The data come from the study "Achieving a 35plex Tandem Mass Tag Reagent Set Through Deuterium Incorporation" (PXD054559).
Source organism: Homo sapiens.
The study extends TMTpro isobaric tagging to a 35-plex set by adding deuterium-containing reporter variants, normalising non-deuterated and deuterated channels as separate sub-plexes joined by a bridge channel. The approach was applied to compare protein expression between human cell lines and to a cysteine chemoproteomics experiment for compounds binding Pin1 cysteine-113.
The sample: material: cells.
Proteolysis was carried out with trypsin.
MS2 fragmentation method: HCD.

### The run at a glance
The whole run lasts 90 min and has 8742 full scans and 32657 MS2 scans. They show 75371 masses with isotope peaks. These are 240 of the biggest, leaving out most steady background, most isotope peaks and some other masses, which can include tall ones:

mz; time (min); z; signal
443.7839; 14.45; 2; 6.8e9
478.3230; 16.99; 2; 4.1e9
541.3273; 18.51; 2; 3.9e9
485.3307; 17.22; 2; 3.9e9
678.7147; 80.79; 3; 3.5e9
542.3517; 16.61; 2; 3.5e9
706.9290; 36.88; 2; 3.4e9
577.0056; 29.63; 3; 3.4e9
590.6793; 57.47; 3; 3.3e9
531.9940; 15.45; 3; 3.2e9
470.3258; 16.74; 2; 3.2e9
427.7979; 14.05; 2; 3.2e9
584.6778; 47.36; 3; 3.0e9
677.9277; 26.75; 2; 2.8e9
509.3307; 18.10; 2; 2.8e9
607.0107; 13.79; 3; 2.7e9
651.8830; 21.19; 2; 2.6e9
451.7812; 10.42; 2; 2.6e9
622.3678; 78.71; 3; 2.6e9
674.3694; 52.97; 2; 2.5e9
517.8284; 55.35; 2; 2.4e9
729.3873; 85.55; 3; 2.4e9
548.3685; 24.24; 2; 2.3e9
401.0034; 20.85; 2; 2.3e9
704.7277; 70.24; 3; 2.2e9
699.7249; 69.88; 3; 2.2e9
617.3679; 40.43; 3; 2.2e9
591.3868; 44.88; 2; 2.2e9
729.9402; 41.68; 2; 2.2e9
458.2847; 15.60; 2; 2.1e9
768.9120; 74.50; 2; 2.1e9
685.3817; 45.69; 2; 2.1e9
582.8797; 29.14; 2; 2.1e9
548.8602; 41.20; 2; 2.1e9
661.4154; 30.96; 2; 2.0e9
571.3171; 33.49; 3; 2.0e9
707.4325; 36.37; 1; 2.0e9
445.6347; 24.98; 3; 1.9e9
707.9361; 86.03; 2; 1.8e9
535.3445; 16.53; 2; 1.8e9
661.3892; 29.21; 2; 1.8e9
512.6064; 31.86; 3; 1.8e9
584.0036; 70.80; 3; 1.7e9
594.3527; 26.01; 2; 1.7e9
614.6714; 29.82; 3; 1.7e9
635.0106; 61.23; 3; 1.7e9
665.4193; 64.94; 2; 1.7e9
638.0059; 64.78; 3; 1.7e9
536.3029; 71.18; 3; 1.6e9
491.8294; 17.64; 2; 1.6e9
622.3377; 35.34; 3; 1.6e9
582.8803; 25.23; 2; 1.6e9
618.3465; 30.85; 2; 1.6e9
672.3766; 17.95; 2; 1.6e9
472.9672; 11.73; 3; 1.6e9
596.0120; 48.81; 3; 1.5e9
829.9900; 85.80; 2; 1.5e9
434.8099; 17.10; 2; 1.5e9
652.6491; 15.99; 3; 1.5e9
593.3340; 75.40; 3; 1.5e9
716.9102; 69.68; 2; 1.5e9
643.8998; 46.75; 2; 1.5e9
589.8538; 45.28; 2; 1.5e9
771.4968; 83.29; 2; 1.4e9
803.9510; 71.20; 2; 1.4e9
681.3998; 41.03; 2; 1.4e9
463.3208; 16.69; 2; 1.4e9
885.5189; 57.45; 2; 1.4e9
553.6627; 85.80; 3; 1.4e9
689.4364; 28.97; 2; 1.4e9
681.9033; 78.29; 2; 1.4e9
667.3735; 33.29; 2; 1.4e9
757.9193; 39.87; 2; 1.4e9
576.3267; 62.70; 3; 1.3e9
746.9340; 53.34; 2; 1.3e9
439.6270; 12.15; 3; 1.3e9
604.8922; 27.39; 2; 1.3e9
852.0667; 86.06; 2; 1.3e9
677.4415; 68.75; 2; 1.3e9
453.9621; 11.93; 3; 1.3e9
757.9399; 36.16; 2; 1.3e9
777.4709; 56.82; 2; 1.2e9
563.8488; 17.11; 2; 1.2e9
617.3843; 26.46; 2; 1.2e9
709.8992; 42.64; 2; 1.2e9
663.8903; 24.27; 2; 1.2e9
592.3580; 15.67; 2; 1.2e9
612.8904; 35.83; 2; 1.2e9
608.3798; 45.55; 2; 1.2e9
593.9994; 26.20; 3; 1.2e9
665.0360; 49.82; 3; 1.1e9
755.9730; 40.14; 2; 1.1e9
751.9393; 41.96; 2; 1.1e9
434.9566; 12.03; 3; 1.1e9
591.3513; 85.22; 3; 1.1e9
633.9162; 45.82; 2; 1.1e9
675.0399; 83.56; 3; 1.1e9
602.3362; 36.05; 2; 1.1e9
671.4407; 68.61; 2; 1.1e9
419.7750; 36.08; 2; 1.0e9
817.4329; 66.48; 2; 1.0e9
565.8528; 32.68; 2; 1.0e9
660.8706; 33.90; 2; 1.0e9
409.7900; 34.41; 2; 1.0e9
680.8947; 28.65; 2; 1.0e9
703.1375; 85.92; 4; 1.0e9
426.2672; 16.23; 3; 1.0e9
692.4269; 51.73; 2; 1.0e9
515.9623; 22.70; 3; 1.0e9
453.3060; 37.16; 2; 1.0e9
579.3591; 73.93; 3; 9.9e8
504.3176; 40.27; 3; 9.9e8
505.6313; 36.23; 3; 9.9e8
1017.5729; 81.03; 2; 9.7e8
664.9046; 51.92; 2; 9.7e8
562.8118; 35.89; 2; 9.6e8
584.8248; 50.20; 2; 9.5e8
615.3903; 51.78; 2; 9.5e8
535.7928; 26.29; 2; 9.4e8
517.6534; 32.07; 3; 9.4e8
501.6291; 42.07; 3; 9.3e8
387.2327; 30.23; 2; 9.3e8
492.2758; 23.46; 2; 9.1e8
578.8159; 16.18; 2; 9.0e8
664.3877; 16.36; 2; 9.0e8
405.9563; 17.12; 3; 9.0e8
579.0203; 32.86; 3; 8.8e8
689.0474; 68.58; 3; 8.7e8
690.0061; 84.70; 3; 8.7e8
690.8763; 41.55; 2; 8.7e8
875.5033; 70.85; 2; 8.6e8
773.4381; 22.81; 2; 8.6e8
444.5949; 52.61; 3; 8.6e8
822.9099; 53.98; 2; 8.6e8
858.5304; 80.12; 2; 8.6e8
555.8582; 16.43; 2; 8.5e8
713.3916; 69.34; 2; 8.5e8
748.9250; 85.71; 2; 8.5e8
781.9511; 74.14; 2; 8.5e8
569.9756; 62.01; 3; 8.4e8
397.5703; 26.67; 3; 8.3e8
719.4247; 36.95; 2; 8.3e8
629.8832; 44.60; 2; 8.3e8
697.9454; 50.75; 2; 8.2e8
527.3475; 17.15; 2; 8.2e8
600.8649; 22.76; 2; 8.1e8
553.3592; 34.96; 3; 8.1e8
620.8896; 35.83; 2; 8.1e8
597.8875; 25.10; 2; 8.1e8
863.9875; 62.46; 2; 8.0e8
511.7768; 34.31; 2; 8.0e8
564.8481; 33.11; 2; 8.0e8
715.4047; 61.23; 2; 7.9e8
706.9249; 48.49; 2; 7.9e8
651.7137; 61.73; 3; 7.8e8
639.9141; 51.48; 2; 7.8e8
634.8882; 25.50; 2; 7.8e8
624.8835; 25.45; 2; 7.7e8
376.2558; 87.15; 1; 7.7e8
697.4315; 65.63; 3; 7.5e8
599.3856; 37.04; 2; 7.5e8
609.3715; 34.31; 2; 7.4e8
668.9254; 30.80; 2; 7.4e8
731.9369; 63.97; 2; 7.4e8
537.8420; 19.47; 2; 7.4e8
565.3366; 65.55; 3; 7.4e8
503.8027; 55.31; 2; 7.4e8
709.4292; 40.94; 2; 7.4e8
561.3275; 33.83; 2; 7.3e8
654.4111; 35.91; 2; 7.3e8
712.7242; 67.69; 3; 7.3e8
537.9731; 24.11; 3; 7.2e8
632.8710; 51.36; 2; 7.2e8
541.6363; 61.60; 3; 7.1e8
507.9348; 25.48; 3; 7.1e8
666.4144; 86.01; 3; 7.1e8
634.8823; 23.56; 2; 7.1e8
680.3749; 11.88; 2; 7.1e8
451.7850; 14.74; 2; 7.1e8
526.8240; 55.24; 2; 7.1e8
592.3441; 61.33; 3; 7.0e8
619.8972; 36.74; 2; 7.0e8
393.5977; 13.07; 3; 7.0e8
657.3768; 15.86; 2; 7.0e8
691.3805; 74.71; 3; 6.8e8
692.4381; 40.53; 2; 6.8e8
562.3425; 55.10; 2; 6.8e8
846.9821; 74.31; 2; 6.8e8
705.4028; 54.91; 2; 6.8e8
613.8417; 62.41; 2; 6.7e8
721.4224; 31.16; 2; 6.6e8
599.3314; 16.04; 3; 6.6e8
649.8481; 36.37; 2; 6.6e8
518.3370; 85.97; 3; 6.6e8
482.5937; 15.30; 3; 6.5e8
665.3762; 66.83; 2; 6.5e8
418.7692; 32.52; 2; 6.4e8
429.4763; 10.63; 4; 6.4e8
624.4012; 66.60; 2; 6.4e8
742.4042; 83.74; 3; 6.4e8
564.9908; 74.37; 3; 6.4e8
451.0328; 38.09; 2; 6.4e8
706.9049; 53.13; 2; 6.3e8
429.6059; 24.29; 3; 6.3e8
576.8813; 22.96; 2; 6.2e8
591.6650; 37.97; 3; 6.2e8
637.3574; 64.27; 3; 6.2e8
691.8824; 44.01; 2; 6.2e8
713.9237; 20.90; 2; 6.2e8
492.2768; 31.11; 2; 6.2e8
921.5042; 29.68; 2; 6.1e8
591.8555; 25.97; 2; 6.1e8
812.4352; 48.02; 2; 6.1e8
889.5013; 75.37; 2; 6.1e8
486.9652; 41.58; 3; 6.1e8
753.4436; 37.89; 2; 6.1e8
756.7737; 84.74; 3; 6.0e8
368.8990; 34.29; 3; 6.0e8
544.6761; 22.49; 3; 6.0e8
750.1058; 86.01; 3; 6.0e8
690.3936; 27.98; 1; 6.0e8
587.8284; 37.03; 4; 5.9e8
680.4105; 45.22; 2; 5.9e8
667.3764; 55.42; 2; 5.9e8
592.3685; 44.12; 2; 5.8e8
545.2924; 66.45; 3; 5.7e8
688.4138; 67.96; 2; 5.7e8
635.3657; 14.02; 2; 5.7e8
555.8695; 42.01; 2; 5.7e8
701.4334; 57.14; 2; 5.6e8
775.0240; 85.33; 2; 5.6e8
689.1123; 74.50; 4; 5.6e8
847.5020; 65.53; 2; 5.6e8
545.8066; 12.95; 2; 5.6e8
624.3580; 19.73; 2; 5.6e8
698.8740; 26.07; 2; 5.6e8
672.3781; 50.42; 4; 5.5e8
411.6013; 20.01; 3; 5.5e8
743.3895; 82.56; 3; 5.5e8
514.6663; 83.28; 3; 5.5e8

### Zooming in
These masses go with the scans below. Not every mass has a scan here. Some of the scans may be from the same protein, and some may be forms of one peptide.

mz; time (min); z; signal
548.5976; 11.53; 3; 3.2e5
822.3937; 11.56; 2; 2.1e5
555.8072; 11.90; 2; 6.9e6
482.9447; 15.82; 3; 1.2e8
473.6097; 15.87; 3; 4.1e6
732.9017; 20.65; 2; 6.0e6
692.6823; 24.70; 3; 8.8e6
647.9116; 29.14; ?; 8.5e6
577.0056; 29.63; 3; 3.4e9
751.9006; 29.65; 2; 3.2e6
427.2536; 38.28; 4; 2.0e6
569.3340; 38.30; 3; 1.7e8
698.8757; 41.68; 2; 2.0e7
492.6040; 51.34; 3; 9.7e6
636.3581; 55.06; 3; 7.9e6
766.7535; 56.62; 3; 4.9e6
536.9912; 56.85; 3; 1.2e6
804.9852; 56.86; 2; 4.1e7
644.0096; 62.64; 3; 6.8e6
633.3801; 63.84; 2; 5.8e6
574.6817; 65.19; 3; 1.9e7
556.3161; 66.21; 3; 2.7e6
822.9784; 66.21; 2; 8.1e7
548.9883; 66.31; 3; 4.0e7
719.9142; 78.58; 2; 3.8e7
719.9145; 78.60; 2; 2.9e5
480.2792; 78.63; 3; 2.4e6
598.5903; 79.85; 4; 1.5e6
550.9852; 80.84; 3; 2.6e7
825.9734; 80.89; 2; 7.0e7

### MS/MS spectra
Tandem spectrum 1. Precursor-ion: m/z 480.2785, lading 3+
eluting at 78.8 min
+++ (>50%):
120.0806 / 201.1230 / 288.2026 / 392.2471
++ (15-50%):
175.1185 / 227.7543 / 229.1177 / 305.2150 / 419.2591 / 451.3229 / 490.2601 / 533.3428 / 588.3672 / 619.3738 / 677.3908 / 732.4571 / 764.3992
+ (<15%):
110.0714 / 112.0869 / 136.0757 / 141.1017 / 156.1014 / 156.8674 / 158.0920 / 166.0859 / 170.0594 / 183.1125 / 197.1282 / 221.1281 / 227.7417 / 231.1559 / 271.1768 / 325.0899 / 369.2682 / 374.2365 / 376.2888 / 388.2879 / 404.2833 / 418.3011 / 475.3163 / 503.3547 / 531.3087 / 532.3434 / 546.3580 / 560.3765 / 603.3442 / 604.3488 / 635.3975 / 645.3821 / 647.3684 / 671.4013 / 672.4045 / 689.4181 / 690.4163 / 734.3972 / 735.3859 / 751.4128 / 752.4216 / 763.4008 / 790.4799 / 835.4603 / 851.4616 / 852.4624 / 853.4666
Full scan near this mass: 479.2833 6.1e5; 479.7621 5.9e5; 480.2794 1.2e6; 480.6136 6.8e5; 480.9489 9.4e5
Ion assignments: imm R-NH3 112.0869, imm F 120.0806, y1-NH3 158.0920, y1 175.1185, y2-NH3 271.1768, y2 288.2026, intact tag 305.2150, b1 392.2471, y4 490.2601, a3 560.3765, b3 588.3672, y5 603.3442, b4-H2O 671.4013, b4 689.4181, y7 851.4616
Proposed peptide: [TMTpro]-SPVTFLSDLR
Confidence: 0.99
Source protein: CCR4-NOT transcription complex subunit 1 (CNOT1, A5YKK6)

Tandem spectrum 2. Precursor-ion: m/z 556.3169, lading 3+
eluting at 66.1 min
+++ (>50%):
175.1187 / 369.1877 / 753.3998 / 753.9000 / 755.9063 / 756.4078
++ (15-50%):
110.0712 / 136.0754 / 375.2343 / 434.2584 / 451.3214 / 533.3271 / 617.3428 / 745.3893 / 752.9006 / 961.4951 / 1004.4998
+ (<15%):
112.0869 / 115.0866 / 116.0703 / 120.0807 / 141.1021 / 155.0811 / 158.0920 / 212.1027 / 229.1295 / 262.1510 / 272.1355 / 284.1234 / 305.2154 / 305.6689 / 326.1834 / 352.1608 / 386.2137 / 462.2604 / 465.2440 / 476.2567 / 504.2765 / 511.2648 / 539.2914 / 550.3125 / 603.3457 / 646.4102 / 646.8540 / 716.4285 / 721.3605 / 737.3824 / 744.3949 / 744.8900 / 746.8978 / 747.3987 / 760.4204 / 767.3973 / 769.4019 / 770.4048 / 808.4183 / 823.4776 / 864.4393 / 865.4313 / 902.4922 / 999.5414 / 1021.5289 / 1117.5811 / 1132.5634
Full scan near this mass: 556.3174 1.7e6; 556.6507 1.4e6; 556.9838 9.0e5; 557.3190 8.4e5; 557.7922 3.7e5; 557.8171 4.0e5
Ion assignments: imm R-NH3 112.0869, y1-NH3 158.0920, y1 175.1187, y2 262.1510, intact tag 305.2154, y3 375.2343, b1 434.2584, y4 504.2765, y9++ 511.2648, b2 533.3271, precursor-H2O+++ 550.3125, y5 603.3457, y11++ 617.3428, b3 646.4102, y6 716.4285, y9-NH3 1004.4998, y9 1021.5289, y10-NH3 1117.5811
Proposed peptide: [TMTpro]-EVLPGEIVEISR plus a sodium ion in place of a proton (+21.982 Da), site not determined
Confidence: 0.90
Source protein: Amidophosphoribosyltransferase (PPAT, Q06203)

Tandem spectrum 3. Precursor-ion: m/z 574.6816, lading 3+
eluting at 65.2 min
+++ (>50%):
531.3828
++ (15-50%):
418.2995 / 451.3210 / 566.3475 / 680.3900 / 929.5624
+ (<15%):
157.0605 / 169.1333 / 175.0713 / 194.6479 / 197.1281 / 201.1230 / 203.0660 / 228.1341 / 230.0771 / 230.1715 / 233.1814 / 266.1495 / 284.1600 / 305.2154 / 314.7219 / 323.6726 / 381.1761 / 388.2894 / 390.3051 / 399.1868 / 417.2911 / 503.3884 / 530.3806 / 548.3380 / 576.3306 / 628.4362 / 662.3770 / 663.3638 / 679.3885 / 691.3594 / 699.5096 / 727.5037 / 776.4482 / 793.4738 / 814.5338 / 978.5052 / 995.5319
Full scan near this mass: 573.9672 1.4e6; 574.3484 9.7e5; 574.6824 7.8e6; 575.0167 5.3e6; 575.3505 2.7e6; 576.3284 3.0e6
Ion assignments: int PV-CO 169.1333, int SD-CO 175.0713, int PV 197.1281, int SD 203.0660, int IN 228.1341, int ND 230.0771, int PVS-H2O 266.1495, int PVS 284.1600, intact tag 305.2154, a1 390.3051, int PVSD 399.1868, b1 418.2995, y1 451.3210, a2 503.3884, b2 531.3828, y2-H2O 548.3380, y2 566.3475, b3 628.4362, y3-H2O 662.3770, y3-NH3 663.3638, y3 680.3900, a4 699.5096, b4 727.5037, y4-NH3 776.4482, y4 793.4738, b5 814.5338, b6 929.5624, y6-NH3 978.5052, y6 995.5319
Proposed peptide: [TMTpro]-LIPVSDINDK[TMTpro]
Confidence: 0.99
Source protein: Amidophosphoribosyltransferase (PPAT, Q06203)

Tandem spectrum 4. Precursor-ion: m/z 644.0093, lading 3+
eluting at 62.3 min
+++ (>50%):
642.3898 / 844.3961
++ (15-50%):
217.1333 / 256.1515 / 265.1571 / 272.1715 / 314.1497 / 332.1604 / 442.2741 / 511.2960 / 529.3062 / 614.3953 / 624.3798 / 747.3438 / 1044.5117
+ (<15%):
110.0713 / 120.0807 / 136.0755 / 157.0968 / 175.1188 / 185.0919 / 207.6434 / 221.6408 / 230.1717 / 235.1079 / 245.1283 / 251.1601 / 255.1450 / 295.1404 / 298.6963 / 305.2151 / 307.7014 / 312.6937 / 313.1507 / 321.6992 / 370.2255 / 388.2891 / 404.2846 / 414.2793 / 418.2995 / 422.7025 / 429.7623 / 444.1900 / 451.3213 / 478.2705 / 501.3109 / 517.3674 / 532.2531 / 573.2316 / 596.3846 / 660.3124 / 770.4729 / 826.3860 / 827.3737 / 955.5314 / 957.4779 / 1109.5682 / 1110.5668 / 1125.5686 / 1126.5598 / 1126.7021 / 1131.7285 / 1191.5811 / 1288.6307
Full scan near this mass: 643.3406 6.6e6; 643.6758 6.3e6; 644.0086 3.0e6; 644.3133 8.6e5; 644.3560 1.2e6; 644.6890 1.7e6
Ion assignments: imm H 110.0713, imm F 120.0807, int PS-CO 157.0968, y1 175.1188, int PS 185.0919, int PF-CO 217.1333, b1++ 221.6408, int FS 235.1079, int PF 245.1283, y2-NH3 255.1450, b2-H2O++ 256.1515, b2++ 265.1571, y2 272.1715, int PSQ-H2O 295.1404, intact tag 305.2151, b3-H2O++ 312.6937, int PSQ 313.1507, int PFS-H2O 314.1497, b3++ 321.6992, int PFS 332.1604, b4++ 370.2255, a1 414.2793, y7++ 422.7025, b1 442.2741, int PSQM 444.1900, b6-H2O++ 478.2705, a2 501.3109, b2-H2O 511.2960, b2 529.3062, y4 532.2531, int PSQME 573.2316, a3 614.3953, b3-H2O 624.3798, b3 642.3898, y5 660.3124, y6 747.3438, y7-H2O 826.3860, y7-NH3 827.3737, y7 844.3961, b6-H2O 955.5314, y8 957.4779, y9 1044.5117, y10 1191.5811, y11 1288.6307
Proposed peptide: [TMTpro]-HSLPFSLPSQMEPR
Confidence: 0.99
Source protein: E3 ubiquitin-protein ligase CBL (CBL, P22681)

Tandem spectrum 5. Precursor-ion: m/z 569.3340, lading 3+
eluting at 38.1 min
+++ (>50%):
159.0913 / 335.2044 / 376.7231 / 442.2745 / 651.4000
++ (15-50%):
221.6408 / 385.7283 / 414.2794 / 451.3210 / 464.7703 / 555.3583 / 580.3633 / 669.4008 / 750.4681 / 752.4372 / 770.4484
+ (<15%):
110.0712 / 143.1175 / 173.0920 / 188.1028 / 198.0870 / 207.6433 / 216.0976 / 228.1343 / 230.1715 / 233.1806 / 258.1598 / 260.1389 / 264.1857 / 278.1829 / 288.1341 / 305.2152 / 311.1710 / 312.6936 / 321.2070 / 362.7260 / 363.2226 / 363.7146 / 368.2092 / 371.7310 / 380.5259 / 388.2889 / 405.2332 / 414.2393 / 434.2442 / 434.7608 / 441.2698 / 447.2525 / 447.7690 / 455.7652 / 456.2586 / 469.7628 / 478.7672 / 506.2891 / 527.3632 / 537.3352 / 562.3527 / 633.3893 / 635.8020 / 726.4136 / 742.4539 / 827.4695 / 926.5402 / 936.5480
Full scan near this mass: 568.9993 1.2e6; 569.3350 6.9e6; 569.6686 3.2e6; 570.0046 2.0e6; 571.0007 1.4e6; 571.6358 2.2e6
Ion assignments: imm H 110.0712, imm W 159.0913, int NT-CO 188.1028, int NT-H2O 198.0870, int NT 216.0976, b1++ 221.6408, int IN 228.1343, int TW-CO 260.1389, b2++ 278.1829, int TW 288.1341, intact tag 305.2152, b3++ 335.2044, b4-H2O++ 376.7231, b4++ 385.7283, a1 414.2794, b1 442.2745, y1 451.3210, b5-H2O++ 469.7628, b5++ 478.7672, a2 527.3632, b2 555.3583, y2-H2O 562.3527, y2 580.3633, y3-H2O 633.3893, y3 651.4000, b3 669.4008, a4 742.4539, y4 750.4681, b4-H2O 752.4372, b4 770.4484, y5 936.5480
Proposed peptide: [TMTpro]-HINTWVAEK[TMTpro]
Confidence: 0.99
Source protein: Serpin B6 (SERPINB6, P35237)

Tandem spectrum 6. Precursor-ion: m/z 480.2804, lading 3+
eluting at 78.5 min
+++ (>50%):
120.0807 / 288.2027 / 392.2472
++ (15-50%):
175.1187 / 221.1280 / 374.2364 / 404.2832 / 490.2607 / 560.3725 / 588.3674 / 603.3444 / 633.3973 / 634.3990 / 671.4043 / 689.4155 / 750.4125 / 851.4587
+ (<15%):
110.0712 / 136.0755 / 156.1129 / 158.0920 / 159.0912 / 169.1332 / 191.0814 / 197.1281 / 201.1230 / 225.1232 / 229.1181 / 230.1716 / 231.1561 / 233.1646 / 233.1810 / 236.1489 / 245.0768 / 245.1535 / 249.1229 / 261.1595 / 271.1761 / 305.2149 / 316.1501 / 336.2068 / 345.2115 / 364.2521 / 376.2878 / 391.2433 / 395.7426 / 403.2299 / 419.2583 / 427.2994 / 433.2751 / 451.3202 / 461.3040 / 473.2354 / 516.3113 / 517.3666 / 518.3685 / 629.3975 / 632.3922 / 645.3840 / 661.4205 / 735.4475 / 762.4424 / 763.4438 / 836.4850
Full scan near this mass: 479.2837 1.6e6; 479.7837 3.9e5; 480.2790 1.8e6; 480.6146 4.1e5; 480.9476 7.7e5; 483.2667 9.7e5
The same precursor as scan 1 and at about the same time. Shared peaks include that scan's b1, b3, b4, y1, y2, y4, y5 and y7.
Ion assignments: imm F 120.0807, y1-NH3 158.0920, int PV-CO 169.1332, y1 175.1187, int PV 197.1281, int VT 201.1230, int TF-CO 221.1280, int DL 229.1181, int FL-CO 233.1646, int TF 249.1229, int FL 261.1595, y2-NH3 271.1761, y2 288.2027, intact tag 305.2149, int LSD 316.1501, a1 364.2521, b1 392.2472, y3 403.2299, a2 461.3040, y4-NH3 473.2354, y4 490.2607, a3 560.3725, b3 588.3674, y5 603.3444, a4 661.4205, b4-H2O 671.4043, b4 689.4155, y6 750.4125, b5 836.4850, y7 851.4587
Proposed peptide: [TMTpro]-SPVTFLSDLR
Confidence: 0.99
Source protein: CCR4-NOT transcription complex subunit 1 (CNOT1, A5YKK6)

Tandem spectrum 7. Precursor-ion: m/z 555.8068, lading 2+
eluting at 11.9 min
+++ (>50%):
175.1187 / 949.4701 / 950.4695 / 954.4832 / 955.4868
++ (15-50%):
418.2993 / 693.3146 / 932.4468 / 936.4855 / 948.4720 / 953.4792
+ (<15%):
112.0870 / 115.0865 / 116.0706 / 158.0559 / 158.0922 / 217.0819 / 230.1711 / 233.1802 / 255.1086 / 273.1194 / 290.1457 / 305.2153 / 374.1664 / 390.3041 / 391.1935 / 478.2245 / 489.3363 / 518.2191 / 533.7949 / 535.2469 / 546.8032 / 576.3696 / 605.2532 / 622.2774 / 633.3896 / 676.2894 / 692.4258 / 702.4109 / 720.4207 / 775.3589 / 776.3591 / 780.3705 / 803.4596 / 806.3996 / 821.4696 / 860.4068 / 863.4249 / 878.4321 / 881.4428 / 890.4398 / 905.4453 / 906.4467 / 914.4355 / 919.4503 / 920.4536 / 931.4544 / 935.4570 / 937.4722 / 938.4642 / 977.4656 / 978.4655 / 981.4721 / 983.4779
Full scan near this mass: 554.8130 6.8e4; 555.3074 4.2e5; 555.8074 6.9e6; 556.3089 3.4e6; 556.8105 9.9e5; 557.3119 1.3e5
Ion assignments: imm R-NH3 112.0870, y1-NH3 158.0922, y1 175.1187, y2-NH3 273.1194, y2 290.1457, intact tag 305.2153, y3-NH3 374.1664, a1 390.3041, y3 391.1935, b1 418.2993, y4 478.2245, b2 489.3363, y5-NH3 518.2191, y5 535.2469, precursor-H2O++ 546.8032, b3 576.3696, y6-NH3 605.2532, y6 622.2774, b4 633.3896, y7-NH3 676.2894, a5 692.4258, y7 693.3146, b5-H2O 702.4109, b5 720.4207, b6-H2O 803.4596, b6 821.4696, b7 936.4855
Proposed peptide: [TMTpro]-LASGSTDR
Confidence: 0.99
Source protein: Ribosome biogenesis protein WDR12 (WDR12, Q9GZL7)

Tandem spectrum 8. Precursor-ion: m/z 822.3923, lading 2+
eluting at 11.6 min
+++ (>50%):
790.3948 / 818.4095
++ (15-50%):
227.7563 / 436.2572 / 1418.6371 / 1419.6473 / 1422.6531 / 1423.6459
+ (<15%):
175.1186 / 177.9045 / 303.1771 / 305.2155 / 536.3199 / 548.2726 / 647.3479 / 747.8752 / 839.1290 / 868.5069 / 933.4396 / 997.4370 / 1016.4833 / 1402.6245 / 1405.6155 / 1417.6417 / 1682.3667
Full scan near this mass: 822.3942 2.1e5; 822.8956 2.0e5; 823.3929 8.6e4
Ion assignments: y1 175.1186, y2 303.1771, intact tag 305.2155, b1 436.2572, a2 536.3199, y5 548.2726, y6 647.3479, precursor-CH4SO++ 790.3948, y8 818.4095, y9 933.4396, b6 997.4370
Proposed peptide: [TMTpro]-MQM[Oxidation]DGNVSGTQR
Confidence: 0.95
Other contenders: [TMTpro]-M[Oxidation]QMDGNVSGTQR 0.05
These differ only in where the modification sits.
Source protein: Liprin-alpha-1 (PPFIA1, Q13136)

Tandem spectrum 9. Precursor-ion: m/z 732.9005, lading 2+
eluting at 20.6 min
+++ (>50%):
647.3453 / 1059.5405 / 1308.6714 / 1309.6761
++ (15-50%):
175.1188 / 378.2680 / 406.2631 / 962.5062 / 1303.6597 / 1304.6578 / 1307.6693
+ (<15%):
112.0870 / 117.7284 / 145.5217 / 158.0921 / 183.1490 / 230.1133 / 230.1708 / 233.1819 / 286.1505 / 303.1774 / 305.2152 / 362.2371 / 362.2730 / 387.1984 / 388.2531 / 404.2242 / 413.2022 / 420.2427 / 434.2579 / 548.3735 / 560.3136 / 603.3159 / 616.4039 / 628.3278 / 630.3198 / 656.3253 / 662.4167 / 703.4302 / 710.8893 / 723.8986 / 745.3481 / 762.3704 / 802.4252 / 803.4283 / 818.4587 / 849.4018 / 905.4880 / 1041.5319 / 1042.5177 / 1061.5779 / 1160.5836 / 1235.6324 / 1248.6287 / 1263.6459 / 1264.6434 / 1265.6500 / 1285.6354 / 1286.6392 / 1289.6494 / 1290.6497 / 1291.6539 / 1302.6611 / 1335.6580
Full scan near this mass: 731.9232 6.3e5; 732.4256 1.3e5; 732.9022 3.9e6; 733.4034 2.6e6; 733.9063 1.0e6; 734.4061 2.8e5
Ion assignments: imm R-NH3 112.0870, y1-NH3 158.0921, y1 175.1188, int TQ 230.1133, y2-NH3 286.1505, y2 303.1774, intact tag 305.2152, a1 378.2680, y3-NH3 387.1984, y3 404.2242, b1 406.2631, int PLSD 413.2022, y5 560.3136, b3 616.4039, y6-NH3 630.3198, y6 647.3453, b4 703.4302, precursor-H2O++ 723.8986, y7-NH3 745.3481, y7 762.3704, b5 818.4587, y8 849.4018, b6 905.4880, b7 962.5062, y10-H2O 1041.5319, y10-NH3 1042.5177, y10 1059.5405, b8 1061.5779
Proposed peptide: [TMTpro]-TPLSDSGVTQR
Confidence: 0.99
Source protein: tRNA N6-adenosine threonylcarbamoyltransferase (OSGEP, Q9NPF4)

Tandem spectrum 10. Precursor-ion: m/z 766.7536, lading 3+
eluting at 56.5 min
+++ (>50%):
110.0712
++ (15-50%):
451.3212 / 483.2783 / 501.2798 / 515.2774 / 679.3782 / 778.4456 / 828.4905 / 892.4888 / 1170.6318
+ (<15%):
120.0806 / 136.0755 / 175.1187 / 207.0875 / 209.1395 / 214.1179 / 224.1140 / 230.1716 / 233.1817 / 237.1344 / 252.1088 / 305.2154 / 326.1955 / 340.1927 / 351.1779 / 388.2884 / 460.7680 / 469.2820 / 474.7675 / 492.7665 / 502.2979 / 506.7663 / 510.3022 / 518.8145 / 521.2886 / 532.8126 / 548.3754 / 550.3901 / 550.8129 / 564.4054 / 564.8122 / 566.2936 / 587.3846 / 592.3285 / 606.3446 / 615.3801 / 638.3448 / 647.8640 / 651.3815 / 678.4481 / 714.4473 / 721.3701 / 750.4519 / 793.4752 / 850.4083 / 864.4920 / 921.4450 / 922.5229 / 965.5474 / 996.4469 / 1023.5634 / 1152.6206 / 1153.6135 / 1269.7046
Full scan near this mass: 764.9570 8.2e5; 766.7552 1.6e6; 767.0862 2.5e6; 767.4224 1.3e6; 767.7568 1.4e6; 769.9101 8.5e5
Ion assignments: imm H 110.0712, imm F 120.0806, int HV-CO 209.1395, int VN 214.1179, int NH-CO 224.1140, int HV 237.1344, int NH 252.1088, intact tag 305.2154, int VNH 351.1779, y1 451.3212, b3-CH4SO 502.2979, b7-NH3++ 506.7663, b7++ 515.2774, y2 564.4054, b8++ 564.8122, b3 566.2936, b4-CH4SO 615.3801, b9++ 638.3448, a4 651.3815, y3 678.4481, b4 679.3782, b5-CH4SO 714.4473, a5 750.4519, b5 778.4456, y4 793.4752, b6-CH4SO 828.4905, a6 864.4920, b6 892.4888, y5 922.5229, b7-CH4SO 965.5474, y6 1023.5634, y7-H2O 1152.6206, y7-NH3 1153.6135, y7 1170.6318, y8 1269.7046
Proposed peptide: [TMTpro]-GM[Oxidation]GLVNHVFTEDNLK[TMTpro]
Confidence: 0.99
Source protein: Amidophosphoribosyltransferase (PPAT, Q06203)

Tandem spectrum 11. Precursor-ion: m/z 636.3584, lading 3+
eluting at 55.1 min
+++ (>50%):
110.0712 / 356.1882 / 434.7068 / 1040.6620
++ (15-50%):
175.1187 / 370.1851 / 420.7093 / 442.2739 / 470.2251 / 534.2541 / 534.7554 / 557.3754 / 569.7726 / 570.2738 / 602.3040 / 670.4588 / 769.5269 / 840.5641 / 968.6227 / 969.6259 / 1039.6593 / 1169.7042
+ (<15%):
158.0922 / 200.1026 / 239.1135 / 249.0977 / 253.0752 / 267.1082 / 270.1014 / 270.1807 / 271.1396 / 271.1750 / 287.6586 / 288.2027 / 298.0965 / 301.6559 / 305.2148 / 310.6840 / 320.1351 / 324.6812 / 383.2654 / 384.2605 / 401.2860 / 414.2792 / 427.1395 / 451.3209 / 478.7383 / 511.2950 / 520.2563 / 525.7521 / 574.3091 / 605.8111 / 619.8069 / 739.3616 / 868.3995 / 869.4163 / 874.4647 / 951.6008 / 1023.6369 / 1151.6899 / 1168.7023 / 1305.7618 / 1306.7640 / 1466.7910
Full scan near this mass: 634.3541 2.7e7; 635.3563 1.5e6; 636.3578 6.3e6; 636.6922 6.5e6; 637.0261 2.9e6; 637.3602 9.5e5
Ion assignments: imm H 110.0712, y1-NH3 158.0922, y1 175.1187, int AQ 200.1026, int HE-CO 239.1135, int HE-H2O 249.0977, int HE 267.1082, int C[Carbamidomethyl]H-CO 270.1014, int VLG 270.1807, int AQA 271.1396, y2-NH3 271.1750, y2 288.2027, int C[Carbamidomethyl]H 298.0965, b2++ 301.6559, intact tag 305.2148, b3++ 370.1851, int LGVL 383.2654, y3-NH3 384.2605, y3 401.2860, a1 414.2792, int C[Carbamidomethyl]HE 427.1395, b4++ 434.7068, b1 442.2739, b5++ 470.2251, b6++ 534.2541, b6++ iso1 534.7554, y5 557.3754, b7++ 569.7726, a2 574.3091, b2 602.3040, y6 670.4588, b3 739.3616, y7 769.5269, y8 840.5641, b4 868.3995, y9-NH3 951.6008, y9 968.6227, y10 1039.6593, y11 1168.7023, y12 1305.7618
Proposed peptide: [TMTpro]-HC[Carbamidomethyl]HEAQAVLGVLLR
Confidence: 0.99
Source protein: Transducin beta-like protein 3 (TBL3, Q12788)

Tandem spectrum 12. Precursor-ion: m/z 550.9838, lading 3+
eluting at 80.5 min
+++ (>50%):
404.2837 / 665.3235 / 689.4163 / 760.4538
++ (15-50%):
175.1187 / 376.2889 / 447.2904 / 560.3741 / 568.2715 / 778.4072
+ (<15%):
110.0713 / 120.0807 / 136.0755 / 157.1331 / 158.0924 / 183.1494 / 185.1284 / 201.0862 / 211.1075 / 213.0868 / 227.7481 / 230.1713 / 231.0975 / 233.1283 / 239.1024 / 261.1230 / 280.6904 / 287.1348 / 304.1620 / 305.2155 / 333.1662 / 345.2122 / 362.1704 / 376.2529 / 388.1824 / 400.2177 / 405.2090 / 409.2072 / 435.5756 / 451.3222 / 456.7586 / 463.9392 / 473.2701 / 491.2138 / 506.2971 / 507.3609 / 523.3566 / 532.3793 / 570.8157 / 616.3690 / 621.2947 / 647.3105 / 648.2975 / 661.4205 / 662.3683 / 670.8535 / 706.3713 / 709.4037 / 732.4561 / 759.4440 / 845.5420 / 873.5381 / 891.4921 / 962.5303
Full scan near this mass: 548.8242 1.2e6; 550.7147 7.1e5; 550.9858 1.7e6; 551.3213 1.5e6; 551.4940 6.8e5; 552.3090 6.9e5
Ion assignments: imm Y 136.0755, int AL-CO 157.1331, y1-NH3 158.0924, y1 175.1187, int AL 185.1284, int EA 201.0862, int TE-H2O 213.0868, int TE 231.0975, int PY-CO 233.1283, int PY 261.1230, y2-NH3 287.1348, y2 304.1620, intact tag 305.2155, y5++ 333.1662, int PYT 362.1704, b1 376.2529, y3-NH3 388.1824, y3 405.2090, b2 447.2904, int PYTE 491.2138, a3 532.3793, b3 560.3741, y4 568.2715, y5-H2O 647.3105, y5-NH3 648.2975, a4 661.4205, y5 665.3235, b4 689.4163, a5 732.4561, b5 760.4538, y6 778.4072, a6 845.5420, b6 873.5381, y7 891.4921, y8 962.5303
Proposed peptide: [TMTpro]-AALEALLPYTER
Confidence: 0.99
Source protein: Transducin beta-like protein 3 (TBL3, Q12788)

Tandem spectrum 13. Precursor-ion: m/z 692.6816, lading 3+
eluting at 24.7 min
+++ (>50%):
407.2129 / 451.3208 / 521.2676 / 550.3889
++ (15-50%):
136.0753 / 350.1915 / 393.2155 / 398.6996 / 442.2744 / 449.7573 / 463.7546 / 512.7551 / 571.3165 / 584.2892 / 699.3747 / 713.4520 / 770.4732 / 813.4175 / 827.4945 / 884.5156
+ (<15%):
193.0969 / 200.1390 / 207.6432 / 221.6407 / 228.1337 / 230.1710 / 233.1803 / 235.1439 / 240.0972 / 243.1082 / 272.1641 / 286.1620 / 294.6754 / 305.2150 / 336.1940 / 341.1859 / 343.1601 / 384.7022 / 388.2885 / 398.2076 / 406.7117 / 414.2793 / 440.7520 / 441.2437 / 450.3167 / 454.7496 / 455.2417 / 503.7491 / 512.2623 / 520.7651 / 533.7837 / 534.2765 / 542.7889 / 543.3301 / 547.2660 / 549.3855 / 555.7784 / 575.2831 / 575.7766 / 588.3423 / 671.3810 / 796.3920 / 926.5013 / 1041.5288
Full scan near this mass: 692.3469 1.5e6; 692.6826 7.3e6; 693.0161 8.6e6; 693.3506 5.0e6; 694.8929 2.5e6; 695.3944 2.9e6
Ion assignments: imm Y 136.0753, int NI-CO 200.1390, b1++ 221.6407, int NI 228.1337, int QN 243.1082, b2++ 286.1620, intact tag 305.2150, b3-H2O++ 341.1859, int NID 343.1601, b3++ 350.1915, b4-H2O++ 398.2076, b4-NH3++ 398.6996, b4++ 407.2129, a1 414.2793, b1 442.2744, y1 451.3208, b5-H2O++ 454.7496, b5-NH3++ 455.2417, b5++ 463.7546, b6-H2O++ 512.2623, b6-NH3++ 512.7551, b6++ 521.2676, y2 550.3889, b2 571.3165, y8++ 575.7766, a3 671.3810, b3 699.3747, y3 713.4520, y4 770.4732, b4-NH3 796.3920, b4 813.4175, y5 827.4945, y6 884.5156, b5 926.5013, b6 1041.5288
Proposed peptide: [TMTpro]-HEQNIDC[Trioxidation]GGGYVK[TMTpro]
Confidence: 0.90
Source protein: Calreticulin (CALR, P27797)

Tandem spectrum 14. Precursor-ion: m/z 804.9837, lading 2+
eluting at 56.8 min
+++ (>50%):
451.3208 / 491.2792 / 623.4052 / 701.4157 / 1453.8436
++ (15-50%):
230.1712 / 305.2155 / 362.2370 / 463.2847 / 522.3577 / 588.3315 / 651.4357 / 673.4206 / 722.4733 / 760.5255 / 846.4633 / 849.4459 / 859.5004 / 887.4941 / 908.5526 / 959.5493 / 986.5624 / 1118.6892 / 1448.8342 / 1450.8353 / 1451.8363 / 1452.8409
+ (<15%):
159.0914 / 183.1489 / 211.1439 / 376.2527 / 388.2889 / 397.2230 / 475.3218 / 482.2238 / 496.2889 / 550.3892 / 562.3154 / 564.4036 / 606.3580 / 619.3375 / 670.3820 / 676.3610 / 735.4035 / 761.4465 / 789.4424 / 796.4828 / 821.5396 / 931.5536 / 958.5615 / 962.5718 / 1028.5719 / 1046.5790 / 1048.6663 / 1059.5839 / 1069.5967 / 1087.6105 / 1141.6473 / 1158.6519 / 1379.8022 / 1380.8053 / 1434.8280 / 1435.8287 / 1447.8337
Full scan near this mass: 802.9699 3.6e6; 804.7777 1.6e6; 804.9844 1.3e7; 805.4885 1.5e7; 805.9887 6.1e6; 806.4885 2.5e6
Ion assignments: imm W 159.0914, int PI-CO 183.1489, int PI 211.1439, intact tag 305.2155, b1 362.2370, int PIW 397.2230, y1 451.3208, a2 463.2847, b2 491.2792, int PIWV 496.2889, y2 522.3577, b3 588.3315, y3 623.4052, a4 673.4206, b4 701.4157, y4 722.4733, a5 859.5004, b5 887.4941, y5 908.5526, b6 986.5624, b7-H2O 1069.5967, b7 1087.6105, y7 1118.6892, b8 1158.6519
Proposed peptide: [TMTpro]-GEPIWVTAK[TMTpro]
Confidence: 0.99
Source protein: Ectonucleotide pyrophosphatase/phosphodiesterase family member 1 (ENPP1, P22413)

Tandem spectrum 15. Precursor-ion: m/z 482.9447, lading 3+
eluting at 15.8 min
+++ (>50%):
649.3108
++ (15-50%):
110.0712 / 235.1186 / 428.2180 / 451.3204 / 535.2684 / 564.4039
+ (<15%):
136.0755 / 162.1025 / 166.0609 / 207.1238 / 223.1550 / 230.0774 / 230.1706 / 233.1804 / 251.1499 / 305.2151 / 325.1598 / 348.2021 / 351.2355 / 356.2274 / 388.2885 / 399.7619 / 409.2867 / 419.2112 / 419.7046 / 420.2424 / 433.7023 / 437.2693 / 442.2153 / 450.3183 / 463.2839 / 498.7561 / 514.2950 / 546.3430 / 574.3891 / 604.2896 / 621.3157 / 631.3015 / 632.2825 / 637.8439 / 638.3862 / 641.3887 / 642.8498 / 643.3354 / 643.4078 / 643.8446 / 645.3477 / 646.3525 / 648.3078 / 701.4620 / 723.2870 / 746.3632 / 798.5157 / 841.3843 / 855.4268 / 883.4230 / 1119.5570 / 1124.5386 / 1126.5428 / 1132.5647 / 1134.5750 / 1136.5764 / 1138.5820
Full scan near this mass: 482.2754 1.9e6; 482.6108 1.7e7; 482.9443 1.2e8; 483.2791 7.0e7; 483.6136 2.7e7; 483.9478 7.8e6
Ion assignments: imm H 110.0712, int PH-CO 207.1238, int HL-CO 223.1550, int DN 230.0774, int PH 235.1186, int HL 251.1499, intact tag 305.2151, int PHL 348.2021, y3++ 351.2355, y4++ 399.7619, b1 420.2424, b5-NH3++ 433.7023, b5++ 442.2153, y1 451.3204, b6++ 498.7561, y6++ 514.2950, b2 535.2684, y2 564.4039, a3 621.3157, b3-H2O 631.3015, b3-NH3 632.2825, b3 649.3108, y3 701.4620, b4 746.3632, y4 798.5157, a5 855.4268, b5 883.4230
Proposed peptide: [TMTpro]-DDNPHLK[TMTpro]
Confidence: 0.99
Source protein: GrpE protein homolog 1, mitochondrial (GRPEL1, Q9HAV7)

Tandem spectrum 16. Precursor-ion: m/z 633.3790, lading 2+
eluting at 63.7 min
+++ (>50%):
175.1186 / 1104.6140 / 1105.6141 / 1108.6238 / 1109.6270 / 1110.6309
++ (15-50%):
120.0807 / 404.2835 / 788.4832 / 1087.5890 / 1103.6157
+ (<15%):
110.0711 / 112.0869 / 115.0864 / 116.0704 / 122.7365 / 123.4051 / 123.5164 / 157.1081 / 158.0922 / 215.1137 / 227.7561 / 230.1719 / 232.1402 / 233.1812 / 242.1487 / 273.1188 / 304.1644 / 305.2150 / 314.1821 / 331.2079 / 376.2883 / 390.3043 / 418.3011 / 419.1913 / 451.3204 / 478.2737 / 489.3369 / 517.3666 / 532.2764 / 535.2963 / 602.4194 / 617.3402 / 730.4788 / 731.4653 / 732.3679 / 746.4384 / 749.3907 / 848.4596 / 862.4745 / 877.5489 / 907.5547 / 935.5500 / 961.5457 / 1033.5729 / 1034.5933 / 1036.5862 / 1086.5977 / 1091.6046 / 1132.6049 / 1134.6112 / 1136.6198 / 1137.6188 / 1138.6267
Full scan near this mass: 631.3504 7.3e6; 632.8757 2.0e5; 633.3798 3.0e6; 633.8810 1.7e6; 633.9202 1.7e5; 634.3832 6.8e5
Ion assignments: imm R-NH3 112.0869, imm F 120.0807, y1-H2O 157.1081, y1-NH3 158.0922, y1 175.1186, y2-NH3 215.1137, y2 232.1402, int VGF 304.1644, intact tag 305.2150, y3-NH3 314.1821, y3 331.2079, a1 376.2883, b1 404.2835, int DVGF 419.1913, y4 478.2737, b2 517.3666, y5 535.2963, y6-NH3 617.3402, b4 731.4653, y7-NH3 732.3679, y7 749.3907, b5 788.4832, y8 862.4745, a6 907.5547, b6 935.5500
Proposed peptide: [TMTpro]-VLDVGFVGR
Confidence: 0.95
Source protein: Mitochondrial import inner membrane translocase subunit Tim29 (TIMM29, Q9BSF4)

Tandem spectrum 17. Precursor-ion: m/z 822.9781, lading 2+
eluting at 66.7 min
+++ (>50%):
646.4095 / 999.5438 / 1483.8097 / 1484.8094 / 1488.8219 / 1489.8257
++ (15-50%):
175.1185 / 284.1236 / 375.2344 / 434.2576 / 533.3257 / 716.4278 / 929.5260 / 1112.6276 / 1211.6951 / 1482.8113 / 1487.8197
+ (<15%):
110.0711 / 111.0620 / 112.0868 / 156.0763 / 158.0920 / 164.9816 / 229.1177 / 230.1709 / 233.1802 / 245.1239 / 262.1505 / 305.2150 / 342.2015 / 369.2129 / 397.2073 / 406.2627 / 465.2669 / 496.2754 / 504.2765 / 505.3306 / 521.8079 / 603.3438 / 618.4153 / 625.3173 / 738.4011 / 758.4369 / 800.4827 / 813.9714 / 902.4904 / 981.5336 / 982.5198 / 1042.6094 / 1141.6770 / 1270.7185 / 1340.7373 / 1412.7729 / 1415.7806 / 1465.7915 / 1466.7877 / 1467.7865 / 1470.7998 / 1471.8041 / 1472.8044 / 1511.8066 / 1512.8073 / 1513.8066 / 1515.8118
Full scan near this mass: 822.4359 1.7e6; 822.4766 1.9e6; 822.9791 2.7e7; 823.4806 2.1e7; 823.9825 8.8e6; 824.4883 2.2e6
Relative to scan 2, this peptide measures about 21.99 Da lighter. Recurring here: that scan's b2, b3, y1, y2, y3, y4, y5 and y6. Shifted by that mass: that scan's y9 to 999.5438.
Ion assignments: imm R-NH3 112.0868, y1-NH3 158.0920, y1 175.1185, int VE 229.1177, y2-NH3 245.1239, y2 262.1505, int PGE 284.1236, intact tag 305.2150, int EIV 342.2015, y3 375.2344, int LPGE 397.2073, a1 406.2627, b1 434.2576, int PGEIV 496.2754, y4 504.2765, a2 505.3306, b2 533.3257, y5 603.3438, a3 618.4153, int PGEIVE 625.3173, b3 646.4095, y6 716.4278, b5 800.4827, precursor-H2O++ 813.9714, y8 902.4904, b6 929.5260, y9-H2O 981.5336, y9-NH3 982.5198, y9 999.5438, b7 1042.6094, y10 1112.6276, b8 1141.6770, y11 1211.6951, b9 1270.7185
Proposed peptide: [TMTpro]-EVLPGEIVEISR
Confidence: 0.99
Source protein: Amidophosphoribosyltransferase (PPAT, Q06203)

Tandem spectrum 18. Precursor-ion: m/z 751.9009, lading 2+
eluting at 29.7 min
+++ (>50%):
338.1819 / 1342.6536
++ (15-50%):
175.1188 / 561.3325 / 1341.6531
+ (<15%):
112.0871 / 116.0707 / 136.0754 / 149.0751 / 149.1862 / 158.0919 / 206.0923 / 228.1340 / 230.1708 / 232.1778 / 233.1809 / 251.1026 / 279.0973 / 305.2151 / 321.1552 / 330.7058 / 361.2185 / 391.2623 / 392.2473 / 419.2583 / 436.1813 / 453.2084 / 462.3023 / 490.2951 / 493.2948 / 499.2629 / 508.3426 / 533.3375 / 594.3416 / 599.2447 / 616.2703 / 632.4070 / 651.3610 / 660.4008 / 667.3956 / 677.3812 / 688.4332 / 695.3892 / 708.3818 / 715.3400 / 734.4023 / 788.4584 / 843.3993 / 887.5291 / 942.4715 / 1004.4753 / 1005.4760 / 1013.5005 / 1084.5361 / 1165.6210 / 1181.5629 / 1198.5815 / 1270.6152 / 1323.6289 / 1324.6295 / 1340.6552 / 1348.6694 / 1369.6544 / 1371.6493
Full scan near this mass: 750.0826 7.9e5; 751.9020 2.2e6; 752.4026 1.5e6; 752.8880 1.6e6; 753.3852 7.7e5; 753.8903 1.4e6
Ion assignments: imm R-NH3 112.0871, imm Y 136.0754, y1-NH3 158.0919, y1 175.1188, int VQ 228.1340, int YD-CO 251.1026, int YD 279.0973, intact tag 305.2151, y2-NH3 321.1552, y2 338.1819, a1 391.2623, b1 419.2583, y3-NH3 436.1813, y3 453.2084, a2 462.3023, b2 490.2951, a3 533.3375, b3 561.3325, y4-NH3 599.2447, y4 616.2703, a4 632.4070, b4 660.4008, y5 715.3400, b5 788.4584, y6 843.3993, b6 887.5291, y7 942.4715, y8 1013.5005, y9 1084.5361, b8 1165.6210
Proposed peptide: [TMTpro]-NAAVQVYDYR
Confidence: 0.99
Source protein: Major vault protein (MVP, Q14764)

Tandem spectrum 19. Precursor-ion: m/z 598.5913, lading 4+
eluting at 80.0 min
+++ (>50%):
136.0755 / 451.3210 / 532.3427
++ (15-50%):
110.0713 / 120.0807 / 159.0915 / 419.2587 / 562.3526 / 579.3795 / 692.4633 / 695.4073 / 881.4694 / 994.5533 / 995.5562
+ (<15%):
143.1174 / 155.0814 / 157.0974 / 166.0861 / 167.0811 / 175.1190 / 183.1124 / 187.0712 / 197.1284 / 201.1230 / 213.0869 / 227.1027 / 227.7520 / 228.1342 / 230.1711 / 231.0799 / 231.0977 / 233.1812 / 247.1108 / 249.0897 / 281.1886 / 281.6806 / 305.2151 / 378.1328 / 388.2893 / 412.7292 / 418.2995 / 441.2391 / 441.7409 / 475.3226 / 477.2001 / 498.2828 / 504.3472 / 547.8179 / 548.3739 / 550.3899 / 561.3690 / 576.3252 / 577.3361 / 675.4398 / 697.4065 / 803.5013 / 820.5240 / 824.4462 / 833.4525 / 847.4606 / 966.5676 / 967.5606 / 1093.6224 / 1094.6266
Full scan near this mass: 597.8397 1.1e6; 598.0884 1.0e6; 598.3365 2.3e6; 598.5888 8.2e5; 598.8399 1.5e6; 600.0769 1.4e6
Ion assignments: imm Y 136.0755, int EG 187.0712, int TE-H2O 213.0869, int VQ 228.1342, int M[Oxidation]T-H2O 231.0799, int TE 231.0977, int VM[Oxidation] 247.1108, int M[Oxidation]T 249.0897, y2-NH3++ 281.6806, intact tag 305.2151, int M[Oxidation]TE 378.1328, b1 419.2587, y1 451.3210, int VM[Oxidation]TE 477.2001, a2 504.3472, b2 532.3427, y2-H2O 561.3690, y2-NH3 562.3526, y2 579.3795, y3-NH3 675.4398, y3 692.4633, b3 695.4073, y4-NH3 803.5013, y4 820.5240, b4 824.4462, b5 881.4694, b6 994.5533, b6 iso1 995.5562, b7 1093.6224, b7 iso1 1094.6266
Proposed peptide: [TMTpro]-NLYEGLVM[Oxidation]TEVQIQK[TMTpro] selected as M+2
Confidence: 0.99
Source protein: GrpE protein homolog 1, mitochondrial (GRPEL1, Q9HAV7)

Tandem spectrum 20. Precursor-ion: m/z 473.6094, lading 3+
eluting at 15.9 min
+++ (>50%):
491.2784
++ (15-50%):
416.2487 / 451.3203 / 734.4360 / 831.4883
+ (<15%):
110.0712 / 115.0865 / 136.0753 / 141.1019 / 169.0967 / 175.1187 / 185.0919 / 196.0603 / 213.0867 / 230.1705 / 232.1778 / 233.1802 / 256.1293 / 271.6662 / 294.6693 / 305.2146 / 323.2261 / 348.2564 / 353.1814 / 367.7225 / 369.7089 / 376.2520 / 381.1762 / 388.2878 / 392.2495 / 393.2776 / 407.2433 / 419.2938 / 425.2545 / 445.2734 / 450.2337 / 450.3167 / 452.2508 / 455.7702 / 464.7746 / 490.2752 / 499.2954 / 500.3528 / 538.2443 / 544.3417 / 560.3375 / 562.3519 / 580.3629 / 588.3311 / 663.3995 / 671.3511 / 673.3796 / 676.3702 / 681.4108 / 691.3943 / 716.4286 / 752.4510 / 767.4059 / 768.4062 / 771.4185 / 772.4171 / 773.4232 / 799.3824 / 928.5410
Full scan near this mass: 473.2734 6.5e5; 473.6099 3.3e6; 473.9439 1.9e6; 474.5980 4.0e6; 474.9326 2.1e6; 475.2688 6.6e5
Ion assignments: none made
Proposed peptide: none found

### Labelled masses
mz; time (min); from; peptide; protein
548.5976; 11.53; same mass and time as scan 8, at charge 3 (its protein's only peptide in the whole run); [TMTpro]-MQM[Oxidation]DGNVSGTQR (site uncertain); PPFIA1 (rests on one peptide)
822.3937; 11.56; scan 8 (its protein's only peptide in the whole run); [TMTpro]-MQM[Oxidation]DGNVSGTQR (site uncertain); PPFIA1 (rests on one peptide)
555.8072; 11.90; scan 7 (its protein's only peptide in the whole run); [TMTpro]-LASGSTDR; WDR12 (rests on one peptide)
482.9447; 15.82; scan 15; [TMTpro]-DDNPHLK[TMTpro]; GRPEL1
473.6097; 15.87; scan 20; unknown; -
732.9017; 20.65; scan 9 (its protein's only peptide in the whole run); [TMTpro]-TPLSDSGVTQR; OSGEP (rests on one peptide)
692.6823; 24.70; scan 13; [TMTpro]-HEQNIDC[Trioxidation]GGGYVK[TMTpro]; CALR
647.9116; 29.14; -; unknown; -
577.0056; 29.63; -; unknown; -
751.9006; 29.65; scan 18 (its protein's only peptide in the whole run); [TMTpro]-NAAVQVYDYR; MVP (rests on one peptide)
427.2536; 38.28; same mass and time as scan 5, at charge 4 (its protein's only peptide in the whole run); [TMTpro]-HINTWVAEK[TMTpro]; SERPINB6 (rests on one peptide)
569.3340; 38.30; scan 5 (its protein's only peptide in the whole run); [TMTpro]-HINTWVAEK[TMTpro]; SERPINB6 (rests on one peptide)
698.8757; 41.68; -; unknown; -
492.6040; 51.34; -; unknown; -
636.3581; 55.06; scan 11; [TMTpro]-HC[Carbamidomethyl]HEAQAVLGVLLR; TBL3
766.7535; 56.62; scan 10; [TMTpro]-GM[Oxidation]GLVNHVFTEDNLK[TMTpro]; PPAT
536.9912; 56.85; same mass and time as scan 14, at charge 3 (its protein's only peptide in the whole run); [TMTpro]-GEPIWVTAK[TMTpro]; ENPP1 (rests on one peptide)
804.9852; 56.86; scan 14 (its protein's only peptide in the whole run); [TMTpro]-GEPIWVTAK[TMTpro]; ENPP1 (rests on one peptide)
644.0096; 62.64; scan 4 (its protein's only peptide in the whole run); [TMTpro]-HSLPFSLPSQMEPR; CBL (rests on one peptide)
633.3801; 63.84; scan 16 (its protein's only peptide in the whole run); [TMTpro]-VLDVGFVGR; TIMM29 (rests on one peptide)
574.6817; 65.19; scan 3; [TMTpro]-LIPVSDINDK[TMTpro]; PPAT
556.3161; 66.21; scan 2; [TMTpro]-EVLPGEIVEISR with a sodium ion in place of a proton (+21.982 Da) (unlocalised); PPAT
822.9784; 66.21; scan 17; [TMTpro]-EVLPGEIVEISR; PPAT
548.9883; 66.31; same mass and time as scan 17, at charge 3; [TMTpro]-EVLPGEIVEISR; PPAT
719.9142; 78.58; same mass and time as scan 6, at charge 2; [TMTpro]-SPVTFLSDLR; CNOT1
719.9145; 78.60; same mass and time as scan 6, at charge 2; [TMTpro]-SPVTFLSDLR; CNOT1
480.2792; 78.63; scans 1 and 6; [TMTpro]-SPVTFLSDLR; CNOT1
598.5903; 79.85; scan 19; [TMTpro]-NLYEGLVM[Oxidation]TEVQIQK[TMTpro] selected as M+2; GRPEL1
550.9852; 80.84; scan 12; [TMTpro]-AALEALLPYTER; TBL3
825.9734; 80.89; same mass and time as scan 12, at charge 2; [TMTpro]-AALEALLPYTER; TBL3

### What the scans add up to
- Scans 2, 3, 10 and 17: 3 peptides of Amidophosphoribosyltransferase (PPAT, Q06203). These scans cover residues 66-80, 211-220 and 249-260 of its 517 residues.
- Scans 11 and 12: 2 peptides of Transducin beta-like protein 3 (TBL3, Q12788). These scans cover residues 727-740 and 755-766 of its 808 residues.
- Scans 15 and 19: 2 peptides of GrpE protein homolog 1, mitochondrial (GRPEL1, Q9HAV7). These scans cover residues 132-153 of its 217 residues.